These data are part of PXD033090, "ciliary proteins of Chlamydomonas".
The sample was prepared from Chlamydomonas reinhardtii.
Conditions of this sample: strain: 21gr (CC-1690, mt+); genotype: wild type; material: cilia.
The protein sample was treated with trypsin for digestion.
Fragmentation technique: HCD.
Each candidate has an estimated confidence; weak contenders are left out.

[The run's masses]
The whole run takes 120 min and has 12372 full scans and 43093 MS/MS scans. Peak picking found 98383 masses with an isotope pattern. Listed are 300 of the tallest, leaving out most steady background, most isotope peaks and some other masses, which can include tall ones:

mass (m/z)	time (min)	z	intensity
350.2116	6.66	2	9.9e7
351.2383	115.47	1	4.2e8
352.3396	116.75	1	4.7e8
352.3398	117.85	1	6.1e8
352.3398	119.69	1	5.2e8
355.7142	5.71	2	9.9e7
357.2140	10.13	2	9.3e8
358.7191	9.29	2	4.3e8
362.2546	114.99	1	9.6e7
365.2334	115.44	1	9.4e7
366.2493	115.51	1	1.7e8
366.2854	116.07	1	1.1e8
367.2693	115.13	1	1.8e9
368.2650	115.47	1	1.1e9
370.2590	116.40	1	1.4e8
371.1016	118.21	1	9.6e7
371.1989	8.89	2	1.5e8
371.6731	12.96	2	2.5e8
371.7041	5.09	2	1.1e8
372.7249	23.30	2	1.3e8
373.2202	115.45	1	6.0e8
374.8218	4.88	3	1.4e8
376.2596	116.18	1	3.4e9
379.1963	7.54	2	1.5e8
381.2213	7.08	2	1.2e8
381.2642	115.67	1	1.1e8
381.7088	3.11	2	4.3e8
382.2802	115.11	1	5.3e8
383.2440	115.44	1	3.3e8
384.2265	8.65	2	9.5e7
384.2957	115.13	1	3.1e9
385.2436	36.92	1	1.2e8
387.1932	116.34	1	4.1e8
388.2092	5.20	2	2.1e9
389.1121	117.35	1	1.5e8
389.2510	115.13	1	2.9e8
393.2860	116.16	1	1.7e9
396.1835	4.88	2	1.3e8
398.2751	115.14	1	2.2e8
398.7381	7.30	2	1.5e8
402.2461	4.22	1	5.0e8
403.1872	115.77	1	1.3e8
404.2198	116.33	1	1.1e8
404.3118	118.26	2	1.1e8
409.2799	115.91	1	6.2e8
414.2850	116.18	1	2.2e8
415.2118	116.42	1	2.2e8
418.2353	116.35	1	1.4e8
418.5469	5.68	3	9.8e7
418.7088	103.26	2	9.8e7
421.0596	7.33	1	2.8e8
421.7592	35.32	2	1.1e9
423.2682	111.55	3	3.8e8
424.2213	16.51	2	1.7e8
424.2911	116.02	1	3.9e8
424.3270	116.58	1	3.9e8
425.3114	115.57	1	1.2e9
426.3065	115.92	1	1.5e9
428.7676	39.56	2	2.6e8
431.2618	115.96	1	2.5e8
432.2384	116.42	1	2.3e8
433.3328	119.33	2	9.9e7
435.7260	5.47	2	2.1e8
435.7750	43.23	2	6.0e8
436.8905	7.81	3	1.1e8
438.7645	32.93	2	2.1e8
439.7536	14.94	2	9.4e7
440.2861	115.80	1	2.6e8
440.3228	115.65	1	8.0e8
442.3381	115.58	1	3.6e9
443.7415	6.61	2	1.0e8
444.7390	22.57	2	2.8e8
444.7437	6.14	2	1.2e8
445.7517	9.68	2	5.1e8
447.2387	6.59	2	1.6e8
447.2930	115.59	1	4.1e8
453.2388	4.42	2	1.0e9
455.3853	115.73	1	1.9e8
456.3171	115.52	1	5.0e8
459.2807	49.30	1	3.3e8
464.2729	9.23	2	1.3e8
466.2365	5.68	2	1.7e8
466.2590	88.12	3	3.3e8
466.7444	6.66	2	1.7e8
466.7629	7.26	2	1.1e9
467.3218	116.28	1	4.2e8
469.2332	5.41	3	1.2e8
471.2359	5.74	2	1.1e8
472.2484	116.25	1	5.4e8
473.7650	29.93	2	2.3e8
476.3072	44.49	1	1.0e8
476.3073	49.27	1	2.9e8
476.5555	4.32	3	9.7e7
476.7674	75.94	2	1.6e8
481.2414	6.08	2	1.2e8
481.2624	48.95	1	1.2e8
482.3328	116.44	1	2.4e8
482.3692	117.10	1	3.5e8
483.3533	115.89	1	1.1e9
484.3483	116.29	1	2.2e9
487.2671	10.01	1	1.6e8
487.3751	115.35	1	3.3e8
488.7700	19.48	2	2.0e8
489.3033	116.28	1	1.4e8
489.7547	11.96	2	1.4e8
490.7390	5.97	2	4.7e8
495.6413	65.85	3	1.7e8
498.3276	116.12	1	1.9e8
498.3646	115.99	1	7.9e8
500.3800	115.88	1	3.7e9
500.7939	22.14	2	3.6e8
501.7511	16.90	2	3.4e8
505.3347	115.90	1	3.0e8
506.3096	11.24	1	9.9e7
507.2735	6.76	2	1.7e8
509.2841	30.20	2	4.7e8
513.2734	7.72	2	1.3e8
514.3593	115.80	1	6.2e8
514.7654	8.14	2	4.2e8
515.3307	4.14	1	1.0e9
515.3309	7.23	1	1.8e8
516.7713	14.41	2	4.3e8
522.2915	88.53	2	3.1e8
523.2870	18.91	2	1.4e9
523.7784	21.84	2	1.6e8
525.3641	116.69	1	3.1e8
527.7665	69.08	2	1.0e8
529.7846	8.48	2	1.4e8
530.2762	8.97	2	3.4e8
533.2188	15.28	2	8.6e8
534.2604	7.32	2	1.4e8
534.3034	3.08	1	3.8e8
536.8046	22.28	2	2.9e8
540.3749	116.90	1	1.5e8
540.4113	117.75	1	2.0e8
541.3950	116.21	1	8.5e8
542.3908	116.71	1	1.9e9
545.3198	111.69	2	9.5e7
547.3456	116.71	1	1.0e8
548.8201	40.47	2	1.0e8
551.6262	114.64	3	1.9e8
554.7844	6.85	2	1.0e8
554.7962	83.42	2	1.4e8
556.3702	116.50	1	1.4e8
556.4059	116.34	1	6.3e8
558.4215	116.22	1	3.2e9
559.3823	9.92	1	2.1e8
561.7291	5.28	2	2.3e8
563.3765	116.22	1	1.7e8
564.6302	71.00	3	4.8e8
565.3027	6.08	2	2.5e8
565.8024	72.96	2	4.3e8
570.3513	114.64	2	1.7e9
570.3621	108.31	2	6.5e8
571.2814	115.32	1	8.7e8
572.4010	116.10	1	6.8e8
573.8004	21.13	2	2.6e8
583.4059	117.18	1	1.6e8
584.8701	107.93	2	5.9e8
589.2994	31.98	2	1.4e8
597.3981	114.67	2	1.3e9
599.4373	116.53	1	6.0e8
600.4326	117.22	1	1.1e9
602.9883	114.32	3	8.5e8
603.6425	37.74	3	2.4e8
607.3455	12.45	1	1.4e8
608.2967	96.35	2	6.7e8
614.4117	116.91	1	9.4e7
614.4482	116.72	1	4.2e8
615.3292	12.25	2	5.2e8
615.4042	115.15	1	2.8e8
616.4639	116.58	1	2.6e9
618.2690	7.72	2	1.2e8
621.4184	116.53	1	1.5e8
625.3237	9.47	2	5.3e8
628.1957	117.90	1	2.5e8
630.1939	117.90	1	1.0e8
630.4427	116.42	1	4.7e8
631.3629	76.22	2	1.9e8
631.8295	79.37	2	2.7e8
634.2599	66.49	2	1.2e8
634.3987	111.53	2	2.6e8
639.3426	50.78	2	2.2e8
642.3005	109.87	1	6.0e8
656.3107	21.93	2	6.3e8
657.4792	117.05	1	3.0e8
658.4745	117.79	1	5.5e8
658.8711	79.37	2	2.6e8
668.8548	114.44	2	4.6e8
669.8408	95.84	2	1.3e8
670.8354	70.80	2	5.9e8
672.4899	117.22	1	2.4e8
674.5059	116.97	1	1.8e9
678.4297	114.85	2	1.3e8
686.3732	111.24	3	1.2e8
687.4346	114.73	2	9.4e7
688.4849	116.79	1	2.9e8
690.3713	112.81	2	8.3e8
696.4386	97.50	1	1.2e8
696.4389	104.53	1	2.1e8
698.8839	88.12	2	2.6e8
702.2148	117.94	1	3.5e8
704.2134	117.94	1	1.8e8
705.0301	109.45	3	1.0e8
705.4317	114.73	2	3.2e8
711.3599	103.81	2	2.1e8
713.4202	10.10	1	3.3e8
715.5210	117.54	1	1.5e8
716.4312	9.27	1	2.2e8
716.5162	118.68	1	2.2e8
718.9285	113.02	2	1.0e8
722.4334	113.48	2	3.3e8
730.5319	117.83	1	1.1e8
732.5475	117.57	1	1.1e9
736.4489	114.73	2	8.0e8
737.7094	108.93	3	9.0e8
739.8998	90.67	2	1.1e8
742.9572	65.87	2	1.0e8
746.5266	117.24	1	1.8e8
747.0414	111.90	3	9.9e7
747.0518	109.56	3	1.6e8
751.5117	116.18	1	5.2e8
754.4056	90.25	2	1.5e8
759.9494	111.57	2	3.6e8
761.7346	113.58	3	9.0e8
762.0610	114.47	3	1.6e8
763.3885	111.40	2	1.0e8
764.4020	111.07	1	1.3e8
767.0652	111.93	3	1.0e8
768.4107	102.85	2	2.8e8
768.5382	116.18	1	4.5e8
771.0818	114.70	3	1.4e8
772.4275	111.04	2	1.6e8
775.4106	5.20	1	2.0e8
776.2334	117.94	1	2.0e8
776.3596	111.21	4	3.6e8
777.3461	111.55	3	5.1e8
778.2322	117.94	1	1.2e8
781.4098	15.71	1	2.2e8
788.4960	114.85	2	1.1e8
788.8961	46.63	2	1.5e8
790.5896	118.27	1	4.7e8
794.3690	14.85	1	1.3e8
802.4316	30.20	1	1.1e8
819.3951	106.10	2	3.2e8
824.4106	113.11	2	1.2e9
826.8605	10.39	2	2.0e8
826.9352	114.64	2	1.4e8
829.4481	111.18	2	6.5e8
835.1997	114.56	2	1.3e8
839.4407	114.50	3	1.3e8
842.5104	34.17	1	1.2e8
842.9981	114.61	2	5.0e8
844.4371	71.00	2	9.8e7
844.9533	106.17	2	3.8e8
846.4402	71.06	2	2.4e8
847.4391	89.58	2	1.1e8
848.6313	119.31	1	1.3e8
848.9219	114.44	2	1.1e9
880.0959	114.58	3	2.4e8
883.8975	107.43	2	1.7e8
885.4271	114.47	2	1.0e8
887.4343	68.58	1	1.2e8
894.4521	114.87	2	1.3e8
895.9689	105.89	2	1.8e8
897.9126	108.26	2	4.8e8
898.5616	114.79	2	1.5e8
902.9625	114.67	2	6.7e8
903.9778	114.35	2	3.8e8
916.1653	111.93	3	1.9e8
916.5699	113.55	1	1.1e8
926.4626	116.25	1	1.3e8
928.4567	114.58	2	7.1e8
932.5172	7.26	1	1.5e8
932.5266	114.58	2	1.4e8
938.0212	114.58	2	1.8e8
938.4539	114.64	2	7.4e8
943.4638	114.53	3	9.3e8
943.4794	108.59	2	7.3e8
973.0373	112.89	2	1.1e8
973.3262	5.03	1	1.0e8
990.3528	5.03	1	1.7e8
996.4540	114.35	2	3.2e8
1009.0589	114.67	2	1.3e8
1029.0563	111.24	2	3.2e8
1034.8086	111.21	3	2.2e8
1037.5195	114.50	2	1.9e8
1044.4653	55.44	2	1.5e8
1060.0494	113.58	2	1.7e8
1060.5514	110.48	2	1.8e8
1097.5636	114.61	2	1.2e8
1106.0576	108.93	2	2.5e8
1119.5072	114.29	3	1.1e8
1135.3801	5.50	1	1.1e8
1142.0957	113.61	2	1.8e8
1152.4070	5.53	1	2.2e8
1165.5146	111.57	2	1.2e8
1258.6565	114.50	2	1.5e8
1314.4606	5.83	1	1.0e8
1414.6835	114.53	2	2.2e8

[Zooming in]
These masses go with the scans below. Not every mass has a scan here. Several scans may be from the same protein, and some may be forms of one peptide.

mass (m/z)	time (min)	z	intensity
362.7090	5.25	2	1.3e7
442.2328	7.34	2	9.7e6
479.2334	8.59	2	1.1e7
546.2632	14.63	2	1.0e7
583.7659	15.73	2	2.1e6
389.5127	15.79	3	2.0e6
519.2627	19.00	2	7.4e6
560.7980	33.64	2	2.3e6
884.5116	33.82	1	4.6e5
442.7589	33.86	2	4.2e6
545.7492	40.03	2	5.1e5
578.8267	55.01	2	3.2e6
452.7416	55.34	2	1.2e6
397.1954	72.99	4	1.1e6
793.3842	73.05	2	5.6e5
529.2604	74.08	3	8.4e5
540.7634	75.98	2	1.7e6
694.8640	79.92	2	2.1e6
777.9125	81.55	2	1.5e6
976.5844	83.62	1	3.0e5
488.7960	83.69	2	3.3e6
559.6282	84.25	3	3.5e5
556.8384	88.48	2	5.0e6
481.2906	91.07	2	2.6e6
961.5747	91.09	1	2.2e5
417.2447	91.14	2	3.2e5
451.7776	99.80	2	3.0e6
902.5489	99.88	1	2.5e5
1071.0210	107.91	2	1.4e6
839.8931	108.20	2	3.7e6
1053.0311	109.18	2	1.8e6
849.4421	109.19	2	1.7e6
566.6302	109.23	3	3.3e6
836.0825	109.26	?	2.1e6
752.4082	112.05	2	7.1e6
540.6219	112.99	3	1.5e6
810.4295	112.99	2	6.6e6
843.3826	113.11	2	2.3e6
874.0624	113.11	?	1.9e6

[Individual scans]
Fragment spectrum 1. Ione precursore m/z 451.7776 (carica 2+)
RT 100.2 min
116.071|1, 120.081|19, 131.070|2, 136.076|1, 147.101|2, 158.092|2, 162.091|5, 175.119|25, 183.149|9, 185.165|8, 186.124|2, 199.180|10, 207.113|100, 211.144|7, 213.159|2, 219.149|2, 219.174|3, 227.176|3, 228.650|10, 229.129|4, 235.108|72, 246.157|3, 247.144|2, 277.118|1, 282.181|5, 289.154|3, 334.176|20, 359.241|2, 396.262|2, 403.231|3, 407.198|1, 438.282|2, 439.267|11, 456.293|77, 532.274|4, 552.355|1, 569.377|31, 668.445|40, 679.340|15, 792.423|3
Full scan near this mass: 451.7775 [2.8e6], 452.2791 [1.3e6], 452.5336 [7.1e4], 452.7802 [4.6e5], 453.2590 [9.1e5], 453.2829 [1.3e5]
Fragment annotation: y1 175.12; y2 246.16; y3 359.24; y4 456.29; y4 2+ 228.65; y5 569.38; y6 668.45; b2 235.11; b3 334.18; y1-NH3 158.09; y2-NH3 229.13; y4-H2O 438.28; y4-NH3 439.27; y5-NH3 552.36; a2 207.11; int. IP-CO 183.15; int. VI-CO 185.17; int. IP 211.14; int. VI 213.16; int. FV-CO 219.15; int. FV 247.14; int. PIA 282.18; imm F 120.08
Peptide call: SFVIPIAR - 99%
Source protein: Dynein-1-beta heavy chain, flagellar inner arm I1 complex (DHC10, Q9MBF8)

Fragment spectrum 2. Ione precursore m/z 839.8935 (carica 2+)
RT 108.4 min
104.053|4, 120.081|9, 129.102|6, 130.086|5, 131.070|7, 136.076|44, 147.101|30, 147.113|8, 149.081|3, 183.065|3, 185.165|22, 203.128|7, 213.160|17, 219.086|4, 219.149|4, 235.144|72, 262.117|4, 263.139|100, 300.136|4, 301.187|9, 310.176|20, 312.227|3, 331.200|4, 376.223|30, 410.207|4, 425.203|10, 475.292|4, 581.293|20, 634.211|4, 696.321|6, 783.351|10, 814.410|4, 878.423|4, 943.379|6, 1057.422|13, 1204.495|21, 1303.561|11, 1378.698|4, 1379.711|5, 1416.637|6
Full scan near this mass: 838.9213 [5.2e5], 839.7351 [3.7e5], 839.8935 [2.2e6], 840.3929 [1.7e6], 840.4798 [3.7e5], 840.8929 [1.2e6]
Fragment annotation: y1 147.11; y2 310.18; y3 425.20; y5 581.29; y6 696.32; y7 783.35; y8 943.38; y9 1057.42; y10 1204.50; y11 1303.56; y12 1416.64; b2 263.14; b3 376.22; b4 475.29; y1-H2O 129.10; y1-NH3 130.09; b7-H2O 878.42; a2 235.14; int. VI-CO 185.17; int. VI 213.16; int. FN 262.12; int. VIV 312.23; imm F 120.08; imm Y 136.08
Peptide call: YVIVFNC[+57.0215]SDGVDYK - 99%
Source protein: Dynein-1-beta heavy chain, flagellar inner arm I1 complex (DHC10, Q9MBF8)

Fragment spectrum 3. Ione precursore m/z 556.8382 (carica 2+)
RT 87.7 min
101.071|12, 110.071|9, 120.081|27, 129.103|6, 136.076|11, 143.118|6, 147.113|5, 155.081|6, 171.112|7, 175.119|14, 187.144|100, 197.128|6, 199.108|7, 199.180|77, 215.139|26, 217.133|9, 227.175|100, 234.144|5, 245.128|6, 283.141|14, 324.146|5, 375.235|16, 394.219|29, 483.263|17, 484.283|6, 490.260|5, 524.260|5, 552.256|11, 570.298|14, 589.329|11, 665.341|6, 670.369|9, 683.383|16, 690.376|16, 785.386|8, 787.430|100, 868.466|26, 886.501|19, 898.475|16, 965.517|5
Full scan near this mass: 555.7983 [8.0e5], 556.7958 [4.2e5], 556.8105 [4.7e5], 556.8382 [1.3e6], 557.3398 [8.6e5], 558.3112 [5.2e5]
Fragment annotation: y1 175.12; y3 375.24; y4 490.26; y5 589.33; y6 690.38; y7 787.43; y7 2+ 394.22; y8 886.50; b2 227.18; a2 199.18; int. PT-CO 171.11; int. VP 197.13; int. PT 199.11
Peptide call: ILVPTVDTVR - 50%; alternatively IIVPTVDTVR - 50%
I/L variants: identical fragment masses.
Source protein: Dynein-1-beta heavy chain, flagellar inner arm I1 complex (DHC10, Q9MBF8)

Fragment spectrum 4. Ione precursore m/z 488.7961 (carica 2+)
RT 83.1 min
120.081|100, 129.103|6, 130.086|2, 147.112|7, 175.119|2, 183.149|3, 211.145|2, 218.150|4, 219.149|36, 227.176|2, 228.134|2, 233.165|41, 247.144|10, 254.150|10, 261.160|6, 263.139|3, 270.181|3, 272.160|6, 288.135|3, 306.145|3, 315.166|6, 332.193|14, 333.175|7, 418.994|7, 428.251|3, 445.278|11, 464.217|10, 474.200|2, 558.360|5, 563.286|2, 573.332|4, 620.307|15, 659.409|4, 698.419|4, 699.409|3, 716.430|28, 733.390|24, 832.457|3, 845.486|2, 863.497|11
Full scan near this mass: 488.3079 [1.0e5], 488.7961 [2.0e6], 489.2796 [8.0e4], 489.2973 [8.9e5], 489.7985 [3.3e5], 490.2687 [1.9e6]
Fragment annotation: y1 147.11; y2 218.15; y3 332.19; y4 445.28; y5 558.36; y6 659.41; y7 716.43; y8 863.50; b2 261.16; y1-H2O 129.10; y1-NH3 130.09; y3-NH3 315.17; y4-NH3 428.25; y7-H2O 698.42; y7-NH3 699.41; y8-H2O 845.49; a2 233.17; int. IL 227.18; int. LN 228.13; int. GTI-H2O 254.15; int. GTI 272.16; int. FGT-H2O 288.14; int. FGT 306.15; imm F 120.08
Peptide call: IFGTILNAK - 99%
Source protein: Dynein-1-beta heavy chain, flagellar inner arm I1 complex (DHC10, Q9MBF8)

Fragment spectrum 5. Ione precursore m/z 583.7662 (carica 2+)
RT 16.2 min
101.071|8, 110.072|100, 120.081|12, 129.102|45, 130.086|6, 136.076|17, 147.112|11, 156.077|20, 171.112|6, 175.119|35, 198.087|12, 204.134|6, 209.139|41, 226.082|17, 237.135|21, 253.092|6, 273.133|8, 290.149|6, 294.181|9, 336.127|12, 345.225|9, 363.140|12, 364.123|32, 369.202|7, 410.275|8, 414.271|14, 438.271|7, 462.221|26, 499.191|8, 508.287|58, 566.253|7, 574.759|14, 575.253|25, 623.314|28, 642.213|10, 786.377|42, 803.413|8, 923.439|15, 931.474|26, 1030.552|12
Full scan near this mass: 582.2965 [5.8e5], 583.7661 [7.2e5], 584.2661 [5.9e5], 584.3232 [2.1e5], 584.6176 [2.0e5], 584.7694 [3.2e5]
Fragment annotation: y1 175.12; y3 345.23; y4 508.29; y5 623.31; y6 786.38; y7 923.44; y7 2+ 462.22; b2-H2O 226.08; b3-H2O 363.14; b3-NH3 364.12; b5-NH3 642.21; a1 101.07; precursor-H2O 2+ 574.76; precursor-NH3 2+ 575.25; int. GL 171.11; int. DH 253.09; imm H 110.07; imm Y 136.08
Peptide call: QDHYDYGLR - 99%
Source protein: Dynein-1-beta heavy chain, flagellar inner arm I1 complex (DHC10, Q9MBF8)

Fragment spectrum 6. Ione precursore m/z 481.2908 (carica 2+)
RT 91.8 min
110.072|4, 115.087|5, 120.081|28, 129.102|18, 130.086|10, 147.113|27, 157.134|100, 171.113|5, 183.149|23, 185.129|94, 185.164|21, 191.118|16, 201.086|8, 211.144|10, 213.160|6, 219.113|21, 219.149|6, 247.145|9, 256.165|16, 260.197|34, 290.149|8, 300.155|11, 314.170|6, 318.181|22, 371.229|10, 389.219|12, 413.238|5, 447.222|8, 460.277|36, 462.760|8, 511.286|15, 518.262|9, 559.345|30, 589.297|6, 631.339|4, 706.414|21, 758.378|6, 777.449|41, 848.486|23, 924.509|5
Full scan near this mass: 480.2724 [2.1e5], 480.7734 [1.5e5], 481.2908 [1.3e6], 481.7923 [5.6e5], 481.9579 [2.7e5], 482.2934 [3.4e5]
Fragment annotation: y1 147.11; y2 260.20; y4 460.28; y5 559.35; y6 706.41; y7 777.45; y8 848.49; b2 185.13; b3 256.17; y1-H2O 129.10; y1-NH3 130.09; y3-H2O 371.23; a2 157.13; int. VA 171.11; int. AF-CO 191.12; int. AE 201.09; int. AF 219.11; int. FV-CO 219.15; int. FV 247.15; int. AAF 290.15; int. VAE 300.16; int. AEL 314.17; int. AFV 318.18; int. AAFV 389.22; int. VAEL 413.24; int. FVAE 447.22; imm F 120.08
Peptide call: LAAFVAELK - 99%
Source protein: Dynein-1-beta heavy chain, flagellar inner arm I1 complex (DHC10, Q9MBF8)

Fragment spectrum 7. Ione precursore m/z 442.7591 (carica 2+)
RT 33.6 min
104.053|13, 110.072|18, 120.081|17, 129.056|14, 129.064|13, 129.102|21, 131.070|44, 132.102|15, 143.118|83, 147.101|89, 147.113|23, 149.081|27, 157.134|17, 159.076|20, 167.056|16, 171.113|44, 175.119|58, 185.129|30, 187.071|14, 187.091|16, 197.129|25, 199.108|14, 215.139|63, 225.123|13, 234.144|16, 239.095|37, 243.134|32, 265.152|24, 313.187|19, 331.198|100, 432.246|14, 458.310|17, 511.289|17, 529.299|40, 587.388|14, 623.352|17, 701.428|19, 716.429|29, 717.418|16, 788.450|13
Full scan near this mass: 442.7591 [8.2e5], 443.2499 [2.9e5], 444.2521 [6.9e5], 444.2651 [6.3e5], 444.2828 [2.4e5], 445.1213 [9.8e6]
Fragment annotation: y1 147.11; y2 234.14; y3 331.20; y4 432.25; y5 529.30; y5 2+ 265.15; b2 243.13; y1-H2O 129.10; y3-H2O 313.19; y5-H2O 511.29; b2-H2O 225.12; a2 215.14
Peptide call: ELLPTPSK - 99%
Source protein: Dynein-1-beta heavy chain, flagellar inner arm I1 complex (DHC10, Q9MBF8)

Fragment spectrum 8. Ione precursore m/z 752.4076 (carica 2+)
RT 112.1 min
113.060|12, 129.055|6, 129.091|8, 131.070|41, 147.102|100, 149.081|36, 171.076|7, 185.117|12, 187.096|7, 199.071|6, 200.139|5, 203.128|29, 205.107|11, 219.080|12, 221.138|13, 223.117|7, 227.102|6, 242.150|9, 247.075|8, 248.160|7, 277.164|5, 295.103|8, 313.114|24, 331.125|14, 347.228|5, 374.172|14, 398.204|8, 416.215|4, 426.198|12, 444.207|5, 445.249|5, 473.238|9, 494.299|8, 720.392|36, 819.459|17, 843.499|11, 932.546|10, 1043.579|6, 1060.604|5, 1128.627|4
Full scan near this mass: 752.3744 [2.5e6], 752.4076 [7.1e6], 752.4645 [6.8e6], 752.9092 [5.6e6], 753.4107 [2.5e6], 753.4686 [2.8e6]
Fragment annotation: y2 248.16; y3 347.23; y4 494.30; y6 720.39; y7 819.46; y8 932.55; y9 1060.60; b3 331.13; b4 444.21; y9-NH3 1043.58; b2-H2O 199.07; b3-H2O 313.11; b4-H2O 426.20; a4 416.22; int. PEF 374.17; int. VPEF 473.24
Peptide call: ESNLQIVPEFVTK - 99%
Source protein: Dynein-1-beta heavy chain, flagellar inner arm I1 complex (DHC10, Q9MBF8)

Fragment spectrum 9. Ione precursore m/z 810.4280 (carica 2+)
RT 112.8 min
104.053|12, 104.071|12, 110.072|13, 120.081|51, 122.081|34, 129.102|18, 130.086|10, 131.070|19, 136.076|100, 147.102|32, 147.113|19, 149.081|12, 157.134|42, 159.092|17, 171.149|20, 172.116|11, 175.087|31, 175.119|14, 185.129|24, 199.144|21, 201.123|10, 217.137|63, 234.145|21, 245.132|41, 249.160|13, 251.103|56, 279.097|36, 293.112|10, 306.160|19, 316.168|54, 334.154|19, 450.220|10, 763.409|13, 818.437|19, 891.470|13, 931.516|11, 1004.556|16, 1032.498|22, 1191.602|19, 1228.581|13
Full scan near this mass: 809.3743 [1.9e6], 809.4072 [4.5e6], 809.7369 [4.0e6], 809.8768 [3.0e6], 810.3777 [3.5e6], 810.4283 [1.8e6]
Fragment annotation: y1 147.11; y2 234.15; y7 818.44; y8 931.52; y10 1191.60; b2 245.13; b3 316.17; y1-H2O 129.10; y1-NH3 130.09; a2 217.14; imm M 104.05
Peptide call: MIAIMELSQQQLSK - 99%
Source protein: Dynein-1-beta heavy chain, flagellar inner arm I1 complex (DHC10, Q9MBF8)

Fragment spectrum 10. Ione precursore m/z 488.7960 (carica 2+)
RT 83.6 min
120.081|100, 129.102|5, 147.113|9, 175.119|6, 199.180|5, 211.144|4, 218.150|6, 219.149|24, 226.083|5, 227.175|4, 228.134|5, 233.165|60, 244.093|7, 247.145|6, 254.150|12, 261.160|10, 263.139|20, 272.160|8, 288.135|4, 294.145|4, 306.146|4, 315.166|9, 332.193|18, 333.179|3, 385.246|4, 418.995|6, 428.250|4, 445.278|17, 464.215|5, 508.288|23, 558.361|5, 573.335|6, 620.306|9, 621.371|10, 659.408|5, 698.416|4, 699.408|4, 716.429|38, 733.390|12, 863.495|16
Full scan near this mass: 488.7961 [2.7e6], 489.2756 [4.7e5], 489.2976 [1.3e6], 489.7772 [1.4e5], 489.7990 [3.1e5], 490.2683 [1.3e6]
The same precursor as scan 4. The peaks in common include scan 4's y1, y2, y3, y4, y5, y6, y7 and y8.
Fragment annotation: y1 147.11; y2 218.15; y3 332.19; y4 445.28; y5 558.36; y6 659.41; y7 716.43; y8 863.50; b2 261.16; y1-H2O 129.10; y3-NH3 315.17; y4-NH3 428.25; y7-H2O 698.42; y7-NH3 699.41; a2 233.17; int. IL-CO 199.18; int. IL 227.18; int. LN 228.13; int. GTI-H2O 254.15; int. GTI 272.16; int. FGT-H2O 288.14; int. FGT 306.15; int. GTIL 385.25; imm F 120.08
Peptide call: IFGTILNAK - 99%
Source protein: Dynein-1-beta heavy chain, flagellar inner arm I1 complex (DHC10, Q9MBF8)

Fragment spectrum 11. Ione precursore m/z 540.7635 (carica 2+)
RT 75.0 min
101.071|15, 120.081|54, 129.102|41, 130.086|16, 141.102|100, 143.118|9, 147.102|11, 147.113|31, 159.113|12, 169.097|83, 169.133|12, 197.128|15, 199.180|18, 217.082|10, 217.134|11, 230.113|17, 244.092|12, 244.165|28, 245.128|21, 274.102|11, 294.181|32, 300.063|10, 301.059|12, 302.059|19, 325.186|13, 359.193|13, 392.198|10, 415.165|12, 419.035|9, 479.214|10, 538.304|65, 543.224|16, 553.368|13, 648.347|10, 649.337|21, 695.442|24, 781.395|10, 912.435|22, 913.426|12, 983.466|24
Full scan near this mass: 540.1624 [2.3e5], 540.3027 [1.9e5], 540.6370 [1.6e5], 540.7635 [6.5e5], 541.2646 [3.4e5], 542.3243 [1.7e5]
Fragment annotation: y1 147.11; y2 294.18; y4 538.30; y6 781.40; y7 912.44; y8 983.47; b2 169.10; b4 415.17; b5 543.22; y1-H2O 129.10; y1-NH3 130.09; y5-NH3 649.34; a2 141.10; int. PF-CO 217.13; int. DQ 244.09; int. PF 245.13; int. PFF 392.20; imm Q 101.07; imm F 120.08
Peptide call: PAMDQPFFK - 99%
Source protein: Dynein-1-beta heavy chain, flagellar inner arm I1 complex (DHC10, Q9MBF8)

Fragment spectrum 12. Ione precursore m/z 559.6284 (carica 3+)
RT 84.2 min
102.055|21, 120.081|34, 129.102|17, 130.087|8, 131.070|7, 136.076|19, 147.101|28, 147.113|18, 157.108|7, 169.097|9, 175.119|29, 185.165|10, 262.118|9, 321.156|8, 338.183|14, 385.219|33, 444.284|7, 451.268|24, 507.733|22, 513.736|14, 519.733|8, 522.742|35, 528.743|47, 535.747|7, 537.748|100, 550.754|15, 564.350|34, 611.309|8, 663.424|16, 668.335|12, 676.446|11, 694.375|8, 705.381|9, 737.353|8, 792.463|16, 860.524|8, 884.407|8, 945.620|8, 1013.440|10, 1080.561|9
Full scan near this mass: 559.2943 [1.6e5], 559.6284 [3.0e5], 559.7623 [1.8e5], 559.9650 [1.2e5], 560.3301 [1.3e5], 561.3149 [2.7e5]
Fragment annotation: y1 175.12; y2 338.18; y3 451.27; y4 564.35; y5 663.42; y6 792.46; b3 385.22; b5 611.31; b6 668.34; b8 884.41; b9 1013.44; y1-H2O 157.11; y2-NH3 321.16; b7-H2O 737.35; imm E 102.06; imm Y 136.08
Peptide call: RLDPEGSEEVILYR as its M+1 isotope - 99%
Source protein: Dynein-1-beta heavy chain, flagellar inner arm I1 complex (DHC10, Q9MBF8)

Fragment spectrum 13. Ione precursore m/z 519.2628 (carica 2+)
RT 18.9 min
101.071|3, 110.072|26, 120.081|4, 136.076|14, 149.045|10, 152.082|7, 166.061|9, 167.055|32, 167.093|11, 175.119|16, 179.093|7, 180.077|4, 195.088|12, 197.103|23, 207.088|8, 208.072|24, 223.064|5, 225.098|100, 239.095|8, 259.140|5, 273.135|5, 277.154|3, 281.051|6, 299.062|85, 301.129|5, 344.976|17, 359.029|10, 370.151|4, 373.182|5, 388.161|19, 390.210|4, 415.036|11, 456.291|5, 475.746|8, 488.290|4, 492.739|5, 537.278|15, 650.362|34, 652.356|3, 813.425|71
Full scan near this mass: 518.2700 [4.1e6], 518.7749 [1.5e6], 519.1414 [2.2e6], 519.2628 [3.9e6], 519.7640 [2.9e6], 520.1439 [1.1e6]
Fragment annotation: y1 175.12; y3 390.21; y4 537.28; y5 650.36; y6 813.43; y7 2+ 475.75; b2 225.10; b3 388.16; y2-NH3 259.14; y3-NH3 373.18; b2-H2O 207.09; b3-H2O 370.15; a2 197.10; int. HY-CO 273.14; int. YL 277.15; int. HY 301.13; imm H 110.07; imm F 120.08; imm Y 136.08
Peptide call: SHYLFNTR - 99%
Source protein: Dynein-1-beta heavy chain, flagellar inner arm I1 complex (DHC10, Q9MBF8)

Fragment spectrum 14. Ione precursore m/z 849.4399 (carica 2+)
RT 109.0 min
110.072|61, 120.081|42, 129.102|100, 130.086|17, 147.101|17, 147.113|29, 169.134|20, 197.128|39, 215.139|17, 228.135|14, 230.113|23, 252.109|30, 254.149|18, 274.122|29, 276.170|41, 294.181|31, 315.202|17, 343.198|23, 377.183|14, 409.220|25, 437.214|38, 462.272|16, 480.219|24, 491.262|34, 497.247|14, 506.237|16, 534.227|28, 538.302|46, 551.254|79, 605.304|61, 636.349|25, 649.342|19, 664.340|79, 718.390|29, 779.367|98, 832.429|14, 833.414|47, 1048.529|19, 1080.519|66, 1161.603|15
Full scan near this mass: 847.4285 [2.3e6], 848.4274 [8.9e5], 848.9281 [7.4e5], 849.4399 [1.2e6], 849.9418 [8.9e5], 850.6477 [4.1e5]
Against scan 11, the neutral mass is about 617.35 Da heavier. The peaks in common include that scan's y1, y2 and y4.
Fragment annotation: y1 147.11; y2 294.18; y4 538.30; y9 1080.52; b2 215.14; b4 343.20; y1-H2O 129.10; y1-NH3 130.09; y2-H2O 276.17; b2-H2O 197.13; b3-H2O 254.15; a4 315.20; int. TGA 230.11; int. TGAF 377.18; imm F 120.08
Peptide call: LTGAFKPAMDQPFFK - 90%
Source protein: Dynein-1-beta heavy chain, flagellar inner arm I1 complex (DHC10, Q9MBF8)

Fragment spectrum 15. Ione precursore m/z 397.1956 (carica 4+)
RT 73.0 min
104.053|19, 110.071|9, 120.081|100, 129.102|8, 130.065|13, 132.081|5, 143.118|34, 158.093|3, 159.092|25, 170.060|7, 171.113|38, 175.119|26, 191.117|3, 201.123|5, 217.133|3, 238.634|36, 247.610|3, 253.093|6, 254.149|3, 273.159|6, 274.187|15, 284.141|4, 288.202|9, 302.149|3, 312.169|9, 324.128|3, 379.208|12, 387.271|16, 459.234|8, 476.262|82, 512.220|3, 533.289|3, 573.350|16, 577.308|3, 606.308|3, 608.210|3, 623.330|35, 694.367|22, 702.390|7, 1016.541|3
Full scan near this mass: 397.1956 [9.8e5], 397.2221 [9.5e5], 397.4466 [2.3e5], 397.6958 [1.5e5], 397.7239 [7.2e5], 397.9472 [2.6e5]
Fragment annotation: y1 175.12; y2 274.19; y3 387.27; y4 573.35; y5 702.39; y8 1016.54; y9 2+ 577.31; y1-NH3 158.09; int. DHA 324.13; imm M 104.05; imm H 110.07; imm W 159.09
Peptide call: MWDHADKEWLVR - 99%
Source protein: Dynein-1-beta heavy chain, flagellar inner arm I1 complex (DHC10, Q9MBF8)
Probably co-isolated: VAFPGFR (2+), giving b2 171.11; y3 379.21; y4 476.26; y5 623.33; y6 694.37

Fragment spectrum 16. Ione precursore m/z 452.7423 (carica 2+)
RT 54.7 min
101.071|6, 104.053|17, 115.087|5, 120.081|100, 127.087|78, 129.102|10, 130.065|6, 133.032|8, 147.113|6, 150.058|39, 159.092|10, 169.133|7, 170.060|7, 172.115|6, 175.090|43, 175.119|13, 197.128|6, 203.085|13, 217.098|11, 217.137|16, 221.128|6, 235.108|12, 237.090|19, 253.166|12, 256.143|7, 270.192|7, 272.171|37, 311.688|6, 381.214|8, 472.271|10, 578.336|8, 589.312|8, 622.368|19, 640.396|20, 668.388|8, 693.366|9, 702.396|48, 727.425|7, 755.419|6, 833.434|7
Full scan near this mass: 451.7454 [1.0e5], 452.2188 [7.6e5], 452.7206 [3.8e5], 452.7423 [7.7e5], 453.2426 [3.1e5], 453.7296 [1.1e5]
Fragment annotation: y1 150.06; y2 237.09; y5 589.31; y6 702.40; y7 833.43; b2 203.09; b4 472.27; b6 668.39; b7 755.42; a2 175.09; a6 640.40; a7 727.43; imm M 104.05
Peptide call: AMLRPVSM - 99%
Source protein: Dynein-1-beta heavy chain, flagellar inner arm I1 complex (DHC10, Q9MBF8)

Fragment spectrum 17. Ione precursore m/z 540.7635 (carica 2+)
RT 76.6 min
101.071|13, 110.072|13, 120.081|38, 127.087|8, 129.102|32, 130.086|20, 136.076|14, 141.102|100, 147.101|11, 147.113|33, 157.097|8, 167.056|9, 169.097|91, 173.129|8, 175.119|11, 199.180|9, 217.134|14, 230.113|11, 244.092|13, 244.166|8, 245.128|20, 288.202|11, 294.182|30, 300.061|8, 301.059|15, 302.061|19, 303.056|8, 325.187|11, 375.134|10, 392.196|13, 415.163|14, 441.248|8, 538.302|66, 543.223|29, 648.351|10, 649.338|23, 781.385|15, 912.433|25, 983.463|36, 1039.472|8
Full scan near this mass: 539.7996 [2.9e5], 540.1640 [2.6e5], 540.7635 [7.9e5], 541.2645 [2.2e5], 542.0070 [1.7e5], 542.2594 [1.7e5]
Same precursor as scan 11, but 2 min later. Shared peaks include scan 11's b4, b5, y1, y2, y4, y6, y7 and y8.
Fragment annotation: y1 147.11; y2 294.18; y3 441.25; y4 538.30; y6 781.39; y7 912.43; y8 983.46; b2 169.10; b4 415.16; b5 543.22; y1-H2O 129.10; y1-NH3 130.09; y5-NH3 649.34; a2 141.10; int. PF-CO 217.13; int. DQ 244.09; int. PF 245.13; int. MDQ 375.13; int. PFF 392.20; imm Q 101.07; imm F 120.08
Peptide call: PAMDQPFFK - 99%
Source protein: Dynein-1-beta heavy chain, flagellar inner arm I1 complex (DHC10, Q9MBF8)

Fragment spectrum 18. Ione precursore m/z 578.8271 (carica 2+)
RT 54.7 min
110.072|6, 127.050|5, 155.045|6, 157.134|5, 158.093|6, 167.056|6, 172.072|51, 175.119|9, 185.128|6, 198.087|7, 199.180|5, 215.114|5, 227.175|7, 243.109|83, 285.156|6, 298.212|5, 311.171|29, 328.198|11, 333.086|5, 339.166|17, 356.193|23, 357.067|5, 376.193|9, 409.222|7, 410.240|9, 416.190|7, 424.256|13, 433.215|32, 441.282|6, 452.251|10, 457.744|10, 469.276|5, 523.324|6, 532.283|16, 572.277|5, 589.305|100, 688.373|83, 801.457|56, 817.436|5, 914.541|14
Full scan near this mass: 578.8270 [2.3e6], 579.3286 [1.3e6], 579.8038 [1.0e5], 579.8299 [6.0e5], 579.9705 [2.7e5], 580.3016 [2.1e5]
Fragment annotation: y1 175.12; y4 376.19; y5 433.22; y6 532.28; y7 589.31; y8 688.37; y9 801.46; y10 914.54; b2 172.07; b3 243.11; b4 356.19; b5 469.28; y1-NH3 158.09; y5-NH3 416.19; y7-NH3 572.28; b2-NH3 155.05; b4-NH3 339.17; b5-NH3 452.25; a3 215.11; a4 328.20; a5 441.28; int. AL-CO 157.13; int. AL 185.13; int. LL-CO 199.18; int. LL 227.18; int. ALL 298.21
Peptide call: GNALLVGVGGSGR - 99%
Source protein: Dynein-1-beta heavy chain, flagellar inner arm I1 complex (DHC10, Q9MBF8)

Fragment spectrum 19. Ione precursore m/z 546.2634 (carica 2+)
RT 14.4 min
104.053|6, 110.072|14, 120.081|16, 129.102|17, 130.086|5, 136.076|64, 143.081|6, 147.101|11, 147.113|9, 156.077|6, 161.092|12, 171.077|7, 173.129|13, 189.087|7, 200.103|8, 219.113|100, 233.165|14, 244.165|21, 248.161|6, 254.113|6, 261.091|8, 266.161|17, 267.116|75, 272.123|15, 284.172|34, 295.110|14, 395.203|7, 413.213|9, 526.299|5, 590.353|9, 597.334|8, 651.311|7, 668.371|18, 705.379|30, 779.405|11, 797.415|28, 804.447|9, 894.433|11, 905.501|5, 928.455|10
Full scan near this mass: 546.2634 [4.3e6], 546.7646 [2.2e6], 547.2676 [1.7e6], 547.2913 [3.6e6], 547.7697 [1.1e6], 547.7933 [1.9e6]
Fragment annotation: y1 147.11; y2 284.17; y3 413.21; y4 526.30; y5 597.33; y6 668.37; y7 797.42; y8 928.46; b2 295.11; y1-H2O 129.10; y1-NH3 130.09; y2-H2O 266.16; y3-H2O 395.20; y7-H2O 779.41; a2 267.12; int. AA 143.08; int. EAA-H2O 254.11; int. ME 261.09; int. EAA 272.12; imm M 104.05; imm H 110.07; imm Y 136.08
Peptide call: YMEAALEHK - 99%
Source protein: Dynein-1-beta heavy chain, flagellar inner arm I1 complex (DHC10, Q9MBF8)

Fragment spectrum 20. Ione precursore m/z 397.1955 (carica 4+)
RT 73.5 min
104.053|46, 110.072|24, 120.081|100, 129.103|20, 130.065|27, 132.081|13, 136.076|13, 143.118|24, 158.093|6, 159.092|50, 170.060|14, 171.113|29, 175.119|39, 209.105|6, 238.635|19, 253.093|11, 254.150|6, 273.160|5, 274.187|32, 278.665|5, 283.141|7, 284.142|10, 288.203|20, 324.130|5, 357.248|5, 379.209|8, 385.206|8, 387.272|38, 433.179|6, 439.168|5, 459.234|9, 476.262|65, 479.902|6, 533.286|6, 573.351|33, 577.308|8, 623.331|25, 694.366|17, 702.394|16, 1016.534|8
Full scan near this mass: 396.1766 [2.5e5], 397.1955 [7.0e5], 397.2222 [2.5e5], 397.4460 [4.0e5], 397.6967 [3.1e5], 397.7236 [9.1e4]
Same precursor as scan 15. Shared peaks include scan 15's y1, y2, y3, y4, y5 and y9 2+.
Fragment annotation: y1 175.12; y2 274.19; y3 387.27; y4 573.35; y5 702.39; y9 2+ 577.31; y9 3+ 385.21; y1-NH3 158.09; y4-NH3 2+ 278.67; int. DHA 324.13; imm M 104.05; imm H 110.07; imm W 159.09
Peptide call: MWDHADKEWLVR - 99%
Source protein: Dynein-1-beta heavy chain, flagellar inner arm I1 complex (DHC10, Q9MBF8)

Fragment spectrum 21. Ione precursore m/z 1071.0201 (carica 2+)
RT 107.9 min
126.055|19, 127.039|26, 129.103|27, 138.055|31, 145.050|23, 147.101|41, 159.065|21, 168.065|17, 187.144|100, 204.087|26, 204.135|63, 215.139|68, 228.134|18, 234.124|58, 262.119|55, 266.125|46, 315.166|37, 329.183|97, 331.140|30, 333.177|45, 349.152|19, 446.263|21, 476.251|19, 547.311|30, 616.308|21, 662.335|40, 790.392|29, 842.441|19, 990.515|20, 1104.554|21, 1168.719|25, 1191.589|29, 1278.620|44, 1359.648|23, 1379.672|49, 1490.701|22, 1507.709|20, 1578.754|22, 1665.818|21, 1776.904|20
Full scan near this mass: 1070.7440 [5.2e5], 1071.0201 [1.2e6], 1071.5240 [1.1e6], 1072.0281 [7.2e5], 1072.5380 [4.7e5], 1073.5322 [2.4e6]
Fragment annotation: y2 204.14; y3 333.18; y4 446.26; y5 547.31; y6 662.34; y7 790.39; y9 990.52; y10 1104.55; y11 1191.59; y12 1278.62; y13 1379.67; y14 1507.71; y15 1578.75; y16 1665.82; b2 215.14; b3 329.18; b4 476.25; y1-H2O 129.10; y3-H2O 315.17; y14-NH3 1490.70; b6-H2O 616.31; a2 187.14; int. IN 228.13; int. NF-CO 234.12; int. NF 262.12; int. NFS-H2O 331.14; int. NFS 349.15
Peptide call: TINFSAQTSSNSLQDTIEGK - 99%
Source protein: Dynein-1-beta heavy chain, flagellar inner arm I1 complex (DHC10, Q9MBF8)

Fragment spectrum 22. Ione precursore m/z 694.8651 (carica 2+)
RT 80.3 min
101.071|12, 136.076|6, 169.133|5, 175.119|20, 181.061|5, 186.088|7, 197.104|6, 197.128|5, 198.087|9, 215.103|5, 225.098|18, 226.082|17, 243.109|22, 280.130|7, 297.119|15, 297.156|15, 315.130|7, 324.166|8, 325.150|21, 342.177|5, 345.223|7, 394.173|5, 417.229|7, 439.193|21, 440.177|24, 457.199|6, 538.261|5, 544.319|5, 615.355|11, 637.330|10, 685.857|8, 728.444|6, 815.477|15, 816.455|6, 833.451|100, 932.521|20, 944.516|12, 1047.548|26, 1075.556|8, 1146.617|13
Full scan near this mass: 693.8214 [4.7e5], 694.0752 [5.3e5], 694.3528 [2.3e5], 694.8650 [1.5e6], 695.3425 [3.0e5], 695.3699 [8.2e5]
Fragment annotation: y1 175.12; y3 345.22; y5 637.33; y7 833.45; y7 2+ 417.23; y8 932.52; y9 1047.55; y10 1146.62; b2 243.11; b3 342.18; b4 457.20; b2-H2O 225.10; b2-NH3 226.08; b3-H2O 324.17; b3-NH3 325.15; b4-H2O 439.19; b4-NH3 440.18; b5-H2O 538.26; a1 101.07; precursor-H2O 2+ 685.86; int. VP-CO 169.13; int. VP 197.13; int. VD 215.10; imm Y 136.08
Peptide call: QNVDVPVYEAVR - 99%
Source protein: Dynein-1-beta heavy chain, flagellar inner arm I1 complex (DHC10, Q9MBF8)
Probably co-isolated: EGQMESLAANIAR (2+), giving b3 315.13; y5 544.32; y6 615.36; y7 728.44; y8 815.48; y9 944.52; y10 1075.56

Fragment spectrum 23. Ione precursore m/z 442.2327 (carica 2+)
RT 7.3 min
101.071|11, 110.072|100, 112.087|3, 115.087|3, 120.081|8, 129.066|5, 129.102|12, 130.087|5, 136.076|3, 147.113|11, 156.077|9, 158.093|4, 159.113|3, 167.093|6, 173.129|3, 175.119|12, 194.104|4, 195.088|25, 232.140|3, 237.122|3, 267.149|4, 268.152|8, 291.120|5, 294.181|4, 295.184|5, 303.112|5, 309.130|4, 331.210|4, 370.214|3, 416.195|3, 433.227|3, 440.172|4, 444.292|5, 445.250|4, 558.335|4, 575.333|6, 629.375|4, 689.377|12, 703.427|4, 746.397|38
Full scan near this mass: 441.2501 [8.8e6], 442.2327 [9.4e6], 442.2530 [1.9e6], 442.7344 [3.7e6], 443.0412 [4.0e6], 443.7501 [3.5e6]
Fragment annotation: y1 175.12; y2 232.14; y3 331.21; y4 444.29; y5 575.33; y6 689.38; y7 746.40; b2 195.09; b3 309.13; b4 440.17; y1-NH3 158.09; b3-H2O 291.12; a2 167.09; precursor-H2O 2+ 433.23; int. GNM 303.11; int. GNMI 416.20; imm H 110.07; imm R-NH3 112.09
Peptide call: HGNMIVGR - 99%
Source protein: Dynein-1-beta heavy chain, flagellar inner arm I1 complex (DHC10, Q9MBF8)

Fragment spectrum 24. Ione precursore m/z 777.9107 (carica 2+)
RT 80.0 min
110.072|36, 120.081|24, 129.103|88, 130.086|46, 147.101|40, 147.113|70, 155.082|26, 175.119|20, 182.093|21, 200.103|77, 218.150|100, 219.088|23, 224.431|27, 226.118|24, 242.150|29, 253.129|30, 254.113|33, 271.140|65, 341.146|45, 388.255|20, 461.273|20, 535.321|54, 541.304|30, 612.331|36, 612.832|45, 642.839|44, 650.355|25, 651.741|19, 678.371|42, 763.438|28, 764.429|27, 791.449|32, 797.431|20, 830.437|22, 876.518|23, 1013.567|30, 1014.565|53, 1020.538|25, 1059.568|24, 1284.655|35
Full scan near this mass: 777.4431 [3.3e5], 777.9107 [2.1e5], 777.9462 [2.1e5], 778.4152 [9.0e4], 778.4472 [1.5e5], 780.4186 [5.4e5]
Fragment annotation: y1 147.11; y4 461.27; y10 1059.57; y13 2+ 642.84; b2 200.10; b3 271.14; y1-H2O 129.10; y1-NH3 130.09; b2-H2O 182.09; b3-H2O 253.13; b3-NH3 254.11; int. APG 226.12; int. PGAD 341.15
Peptide call: QAAPGADAAIIDQVSK - 90%
Source protein: Dynein-1-beta heavy chain, flagellar inner arm I1 complex (DHC10, Q9MBF8)
Probably co-isolated: KANQVHIIDFGLAK (2+), giving y2 218.15; y4 388.26; y5 535.32; y6 650.36; b6 678.37; y7 763.44; b7 791.45; y8 876.52

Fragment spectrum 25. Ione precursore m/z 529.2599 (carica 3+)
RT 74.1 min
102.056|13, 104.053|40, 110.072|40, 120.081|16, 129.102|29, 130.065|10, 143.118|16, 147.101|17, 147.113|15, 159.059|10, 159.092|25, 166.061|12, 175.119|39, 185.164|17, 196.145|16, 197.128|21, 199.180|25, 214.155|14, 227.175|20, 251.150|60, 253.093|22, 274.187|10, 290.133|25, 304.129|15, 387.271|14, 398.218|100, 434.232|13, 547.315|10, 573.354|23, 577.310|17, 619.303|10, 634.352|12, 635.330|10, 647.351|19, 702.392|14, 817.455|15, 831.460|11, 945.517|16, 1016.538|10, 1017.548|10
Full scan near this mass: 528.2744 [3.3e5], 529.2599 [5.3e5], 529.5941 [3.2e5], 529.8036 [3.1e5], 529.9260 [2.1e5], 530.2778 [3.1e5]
The same neutral mass as scan 15, at another charge. Shared peaks include scan 15's y1, y2, y3, y4, y5 and y9 2+.
Fragment annotation: y1 175.12; y2 274.19; y3 387.27; y4 573.35; y5 702.39; y7 945.52; y9 2+ 577.31; a2 290.13; imm E 102.06; imm M 104.05; imm H 110.07; imm W 159.09
Peptide call: MWDHADKEWLVR - 99%
Source protein: Dynein-1-beta heavy chain, flagellar inner arm I1 complex (DHC10, Q9MBF8)

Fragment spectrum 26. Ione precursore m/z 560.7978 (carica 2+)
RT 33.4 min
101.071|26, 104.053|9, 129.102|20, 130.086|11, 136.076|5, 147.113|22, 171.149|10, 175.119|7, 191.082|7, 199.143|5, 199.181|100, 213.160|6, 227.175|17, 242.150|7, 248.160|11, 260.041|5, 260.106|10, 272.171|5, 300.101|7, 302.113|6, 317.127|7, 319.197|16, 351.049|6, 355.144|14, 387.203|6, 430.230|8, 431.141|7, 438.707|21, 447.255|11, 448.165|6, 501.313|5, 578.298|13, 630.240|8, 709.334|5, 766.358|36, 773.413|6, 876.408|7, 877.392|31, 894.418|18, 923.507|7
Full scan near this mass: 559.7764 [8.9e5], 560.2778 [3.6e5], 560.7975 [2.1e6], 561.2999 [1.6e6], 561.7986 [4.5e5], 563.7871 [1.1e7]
Fragment annotation: y1 147.11; y2 248.16; y3 319.20; y4 447.26; y5 578.30; y6 709.33; y7 766.36; y8 894.42; b2 227.18; y1-H2O 129.10; y1-NH3 130.09; y4-NH3 430.23; y8-H2O 876.41; y8-NH3 877.39; y8-H2O 2+ 438.71; a2 199.18; int. IQ 242.15; int. MQ 260.11; int. QGM 317.13; int. QGMM 448.17; imm Q 101.07; imm M 104.05
Peptide call: IIQGMMQATK - 99%
Source protein: Dynein-1-beta heavy chain, flagellar inner arm I1 complex (DHC10, Q9MBF8)

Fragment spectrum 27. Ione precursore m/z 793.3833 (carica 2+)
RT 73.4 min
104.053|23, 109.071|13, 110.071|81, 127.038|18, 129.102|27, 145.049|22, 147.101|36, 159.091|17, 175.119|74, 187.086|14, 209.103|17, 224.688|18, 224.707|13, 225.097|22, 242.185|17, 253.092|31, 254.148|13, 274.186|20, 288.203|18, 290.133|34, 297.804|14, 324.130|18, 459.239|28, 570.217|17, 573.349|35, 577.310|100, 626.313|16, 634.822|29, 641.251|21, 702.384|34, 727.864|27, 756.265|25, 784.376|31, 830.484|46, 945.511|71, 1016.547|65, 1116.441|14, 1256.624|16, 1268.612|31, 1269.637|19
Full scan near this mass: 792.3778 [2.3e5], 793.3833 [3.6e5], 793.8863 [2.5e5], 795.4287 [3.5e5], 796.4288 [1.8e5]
Same neutral mass as scan 20, in a different charge state and at about the same time. Shared peaks include scan 20's y1, y2, y4, y5 and y9 2+.
Fragment annotation: y1 175.12; y2 274.19; y4 573.35; y5 702.38; y6 830.48; y7 945.51; y8 1016.55; y9 2+ 577.31; y10 2+ 634.82; y11 2+ 727.86; b4 570.22; b5 641.25; b6 756.27; y10-NH3 2+ 626.31; a2 290.13; precursor-H2O 2+ 784.38; int. HA 209.10; int. DH-CO 225.10; int. DH 253.09; int. DHA 324.13; imm M 104.05; imm H 110.07; imm W 159.09
Peptide call: MWDHADKEWLVR - 99%
Source protein: Dynein-1-beta heavy chain, flagellar inner arm I1 complex (DHC10, Q9MBF8)

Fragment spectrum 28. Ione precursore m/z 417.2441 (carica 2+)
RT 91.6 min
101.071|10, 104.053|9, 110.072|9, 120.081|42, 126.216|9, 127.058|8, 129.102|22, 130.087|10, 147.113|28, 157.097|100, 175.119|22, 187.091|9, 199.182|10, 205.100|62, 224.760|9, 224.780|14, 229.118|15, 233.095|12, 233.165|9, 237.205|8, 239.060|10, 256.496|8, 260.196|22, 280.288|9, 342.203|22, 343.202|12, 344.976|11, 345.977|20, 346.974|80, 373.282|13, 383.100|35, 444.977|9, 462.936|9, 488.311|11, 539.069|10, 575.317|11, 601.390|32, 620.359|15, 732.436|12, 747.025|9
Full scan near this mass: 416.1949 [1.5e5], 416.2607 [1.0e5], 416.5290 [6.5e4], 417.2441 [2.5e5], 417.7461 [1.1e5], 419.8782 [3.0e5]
Fragment annotation: y1 147.11; y2 260.20; y3 373.28; y4 488.31; y5 601.39; y6 732.44; b2 233.10; y1-H2O 129.10; y1-NH3 130.09; a2 205.10; int. LDL 342.20; imm M 104.05
Peptide call: TMLDLIK - 99%
Source protein: Dynein-1-beta heavy chain, flagellar inner arm I1 complex (DHC10, Q9MBF8)

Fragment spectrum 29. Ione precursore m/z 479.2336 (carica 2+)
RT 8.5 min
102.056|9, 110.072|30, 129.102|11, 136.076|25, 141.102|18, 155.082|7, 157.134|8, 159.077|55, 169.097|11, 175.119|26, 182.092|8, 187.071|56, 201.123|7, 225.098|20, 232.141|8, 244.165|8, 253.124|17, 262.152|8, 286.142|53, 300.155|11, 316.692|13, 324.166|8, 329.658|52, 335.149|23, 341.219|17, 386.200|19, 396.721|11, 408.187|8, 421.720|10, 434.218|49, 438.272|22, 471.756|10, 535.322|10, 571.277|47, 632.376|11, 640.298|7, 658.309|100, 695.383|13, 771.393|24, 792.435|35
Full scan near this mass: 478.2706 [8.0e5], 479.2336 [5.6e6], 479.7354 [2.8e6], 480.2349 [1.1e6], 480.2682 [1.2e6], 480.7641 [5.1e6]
Fragment annotation: y1 175.12; y2 335.15; y3 434.22; y4 571.28; y4 2+ 286.14; y5 658.31; y5 2+ 329.66; y6 771.39; y6 2+ 386.20; y7 2+ 421.72; b2 187.07; b3 300.16; y5-H2O 640.30; a2 159.08; int. LS 201.12; int. SH 225.10; int. SHV 324.17; imm H 110.07
Peptide call: DALSHVC[+57.0215]R - 99%
Source protein: Dynein-1-beta heavy chain, flagellar inner arm I1 complex (DHC10, Q9MBF8)

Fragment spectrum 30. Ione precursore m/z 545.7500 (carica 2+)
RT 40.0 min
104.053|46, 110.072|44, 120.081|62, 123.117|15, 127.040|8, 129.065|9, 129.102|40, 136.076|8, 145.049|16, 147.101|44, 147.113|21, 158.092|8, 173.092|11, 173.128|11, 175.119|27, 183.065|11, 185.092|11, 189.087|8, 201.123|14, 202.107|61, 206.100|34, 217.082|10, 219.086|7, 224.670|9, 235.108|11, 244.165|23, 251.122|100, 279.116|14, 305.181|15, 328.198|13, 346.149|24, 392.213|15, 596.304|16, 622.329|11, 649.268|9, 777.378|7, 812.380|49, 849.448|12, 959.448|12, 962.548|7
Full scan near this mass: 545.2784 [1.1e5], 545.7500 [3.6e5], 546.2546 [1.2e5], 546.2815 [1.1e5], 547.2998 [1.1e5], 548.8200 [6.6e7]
Fragment annotation: y1 147.11; y3 305.18; y4 392.21; y6 596.30; y8 812.38; y9 959.45; b2 279.12; y1-H2O 129.10; y2-NH3 201.12; a2 251.12; int. SE-CO 189.09; int. SE 217.08; int. FS 235.11; imm M 104.05; imm F 120.08
Peptide call: MFSEGFSSAK - 99%
Source protein: Dynein-1-beta heavy chain, flagellar inner arm I1 complex (DHC10, Q9MBF8)

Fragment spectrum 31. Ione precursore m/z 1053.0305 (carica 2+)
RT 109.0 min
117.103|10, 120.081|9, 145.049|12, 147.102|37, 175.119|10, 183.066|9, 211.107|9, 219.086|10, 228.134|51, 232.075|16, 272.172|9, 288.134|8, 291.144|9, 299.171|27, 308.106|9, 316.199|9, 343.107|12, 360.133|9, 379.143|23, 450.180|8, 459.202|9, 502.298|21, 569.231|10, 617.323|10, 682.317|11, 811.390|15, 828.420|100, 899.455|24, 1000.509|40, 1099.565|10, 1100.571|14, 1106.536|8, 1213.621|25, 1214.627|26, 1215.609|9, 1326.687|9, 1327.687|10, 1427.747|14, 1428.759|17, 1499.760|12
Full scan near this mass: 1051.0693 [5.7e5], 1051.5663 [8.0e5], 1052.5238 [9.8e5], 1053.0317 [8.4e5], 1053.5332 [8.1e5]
Fragment annotation: y4 502.30; y5 617.32; y7 828.42; y8 899.46; y9 1000.51; y10 1099.57; y11 1213.62; y12 1326.69; y13 1427.75; b2 228.13; b3 299.17; b4 459.20; y7-NH3 811.39; b2-NH3 211.11; int. AC[+57.0215] 232.08; int. C[+57.0215]F 308.11; int. QAC[+57.0215] 360.13; int. AC[+57.0215]F 379.14; int. AC[+57.0215]FA 450.18; int. PNDNQ 569.23; int. PNDNQL 682.32; imm F 120.08; y10 isotope 1100.57; y11 isotope 1214.63; y12 isotope 1327.69; y13 isotope 1428.76
Peptide call: VQAC[+57.0215]FATLNVTAPNDNQLK as its M+1 isotope - 99%
Source protein: Dynein-1-beta heavy chain, flagellar inner arm I1 complex (DHC10, Q9MBF8)

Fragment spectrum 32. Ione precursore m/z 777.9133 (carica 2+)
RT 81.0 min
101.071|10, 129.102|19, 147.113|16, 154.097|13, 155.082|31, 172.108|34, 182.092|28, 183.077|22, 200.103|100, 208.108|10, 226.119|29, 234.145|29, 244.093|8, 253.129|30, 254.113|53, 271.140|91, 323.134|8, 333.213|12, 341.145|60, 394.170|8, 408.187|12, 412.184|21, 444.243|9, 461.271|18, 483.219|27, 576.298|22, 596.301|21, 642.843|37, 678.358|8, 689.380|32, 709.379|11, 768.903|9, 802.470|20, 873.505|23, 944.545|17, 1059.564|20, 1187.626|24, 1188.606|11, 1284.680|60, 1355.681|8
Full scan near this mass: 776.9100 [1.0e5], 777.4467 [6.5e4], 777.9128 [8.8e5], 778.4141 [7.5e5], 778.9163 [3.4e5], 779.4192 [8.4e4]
The same precursor as scan 24. The peaks in common include that scan's b2, b3, y1, y4, y10 and y13 2+.
Fragment annotation: y1 147.11; y2 234.15; y3 333.21; y4 461.27; y5 576.30; y6 689.38; y7 802.47; y8 873.51; y9 944.55; y10 1059.56; y12 1187.63; y13 1284.68; y13 2+ 642.84; y14 2+ 678.36; b2 200.10; b3 271.14; y1-H2O 129.10; y4-NH3 444.24; b2-H2O 182.09; b2-NH3 183.08; b3-H2O 253.13; b3-NH3 254.11; b5-NH3 408.19; a1 101.07; a2 172.11; precursor-H2O 2+ 768.90; int. PG 155.08; int. APG 226.12; int. DQ 244.09; int. PGAD 341.15; int. PGADA 412.18; int. PGADAA 483.22
Peptide call: QAAPGADAAIIDQVSK - 99%
Source protein: Dynein-1-beta heavy chain, flagellar inner arm I1 complex (DHC10, Q9MBF8)

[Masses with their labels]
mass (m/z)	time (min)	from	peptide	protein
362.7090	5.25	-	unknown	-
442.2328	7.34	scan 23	HGNMIVGR	DHC10
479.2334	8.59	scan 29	DALSHVC[+57.0215]R	DHC10
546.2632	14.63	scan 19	YMEAALEHK	DHC10
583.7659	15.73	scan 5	QDHYDYGLR	DHC10
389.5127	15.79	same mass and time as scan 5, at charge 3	QDHYDYGLR	DHC10
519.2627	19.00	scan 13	SHYLFNTR	DHC10
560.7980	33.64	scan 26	IIQGMMQATK	DHC10
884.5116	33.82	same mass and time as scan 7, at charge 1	ELLPTPSK	DHC10
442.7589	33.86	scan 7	ELLPTPSK	DHC10
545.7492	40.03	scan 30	MFSEGFSSAK	DHC10
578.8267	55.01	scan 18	GNALLVGVGGSGR	DHC10
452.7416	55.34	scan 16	AMLRPVSM	DHC10
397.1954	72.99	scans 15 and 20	MWDHADKEWLVR	DHC10
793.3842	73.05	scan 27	MWDHADKEWLVR	DHC10
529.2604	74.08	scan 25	MWDHADKEWLVR	DHC10
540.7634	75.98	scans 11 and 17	PAMDQPFFK	DHC10
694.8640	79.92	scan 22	QNVDVPVYEAVR	DHC10
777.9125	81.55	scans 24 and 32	QAAPGADAAIIDQVSK	DHC10
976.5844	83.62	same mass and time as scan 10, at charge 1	IFGTILNAK	DHC10
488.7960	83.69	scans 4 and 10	IFGTILNAK	DHC10
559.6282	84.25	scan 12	RLDPEGSEEVILYR as its M+1 isotope	DHC10
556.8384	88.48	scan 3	ILVPTVDTVR (I or L uncertain)	DHC10
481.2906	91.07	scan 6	LAAFVAELK	DHC10
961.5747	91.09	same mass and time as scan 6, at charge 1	LAAFVAELK	DHC10
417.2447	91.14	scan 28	TMLDLIK	DHC10
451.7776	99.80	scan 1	SFVIPIAR	DHC10
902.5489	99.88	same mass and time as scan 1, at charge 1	SFVIPIAR	DHC10
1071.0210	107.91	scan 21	TINFSAQTSSNSLQDTIEGK	DHC10
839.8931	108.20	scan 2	YVIVFNC[+57.0215]SDGVDYK	DHC10
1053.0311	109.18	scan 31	VQAC[+57.0215]FATLNVTAPNDNQLK as its M+1 isotope	DHC10
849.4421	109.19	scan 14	LTGAFKPAMDQPFFK	DHC10
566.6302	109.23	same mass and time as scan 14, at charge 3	LTGAFKPAMDQPFFK	DHC10
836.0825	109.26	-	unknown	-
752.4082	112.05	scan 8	ESNLQIVPEFVTK	DHC10
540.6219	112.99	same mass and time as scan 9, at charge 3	MIAIMELSQQQLSK	DHC10
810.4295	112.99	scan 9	MIAIMELSQQQLSK	DHC10
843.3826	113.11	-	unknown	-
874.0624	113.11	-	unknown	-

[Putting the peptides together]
- Scans 1, 2, 3, 4, 5, 6, 7, 8, 9, 10, 11, 12, 13, 14, 15, 16, 17, 18, 19, 20, 21, 22, 23, 24, 25, 26, 27, 28, 29, 30, 31 and 32: 26 peptides of Dynein-1-beta heavy chain, flagellar inner arm I1 complex (DHC10, Q9MBF8). These scans cover residues 1865-1878, 1963-1970, 1983-1992, 1998-2028, 2035-2055, 2097-2109, 2121-2128, 2291-2306, 2311-2319, 2454-2478, 2523-2542, 2626-2644, 2646-2654, 2683-2698, 2703-2712, 2737-2748, 2782-2793, 2825-2832, 2842-2854 and 2860-2868 of its 4513 residues.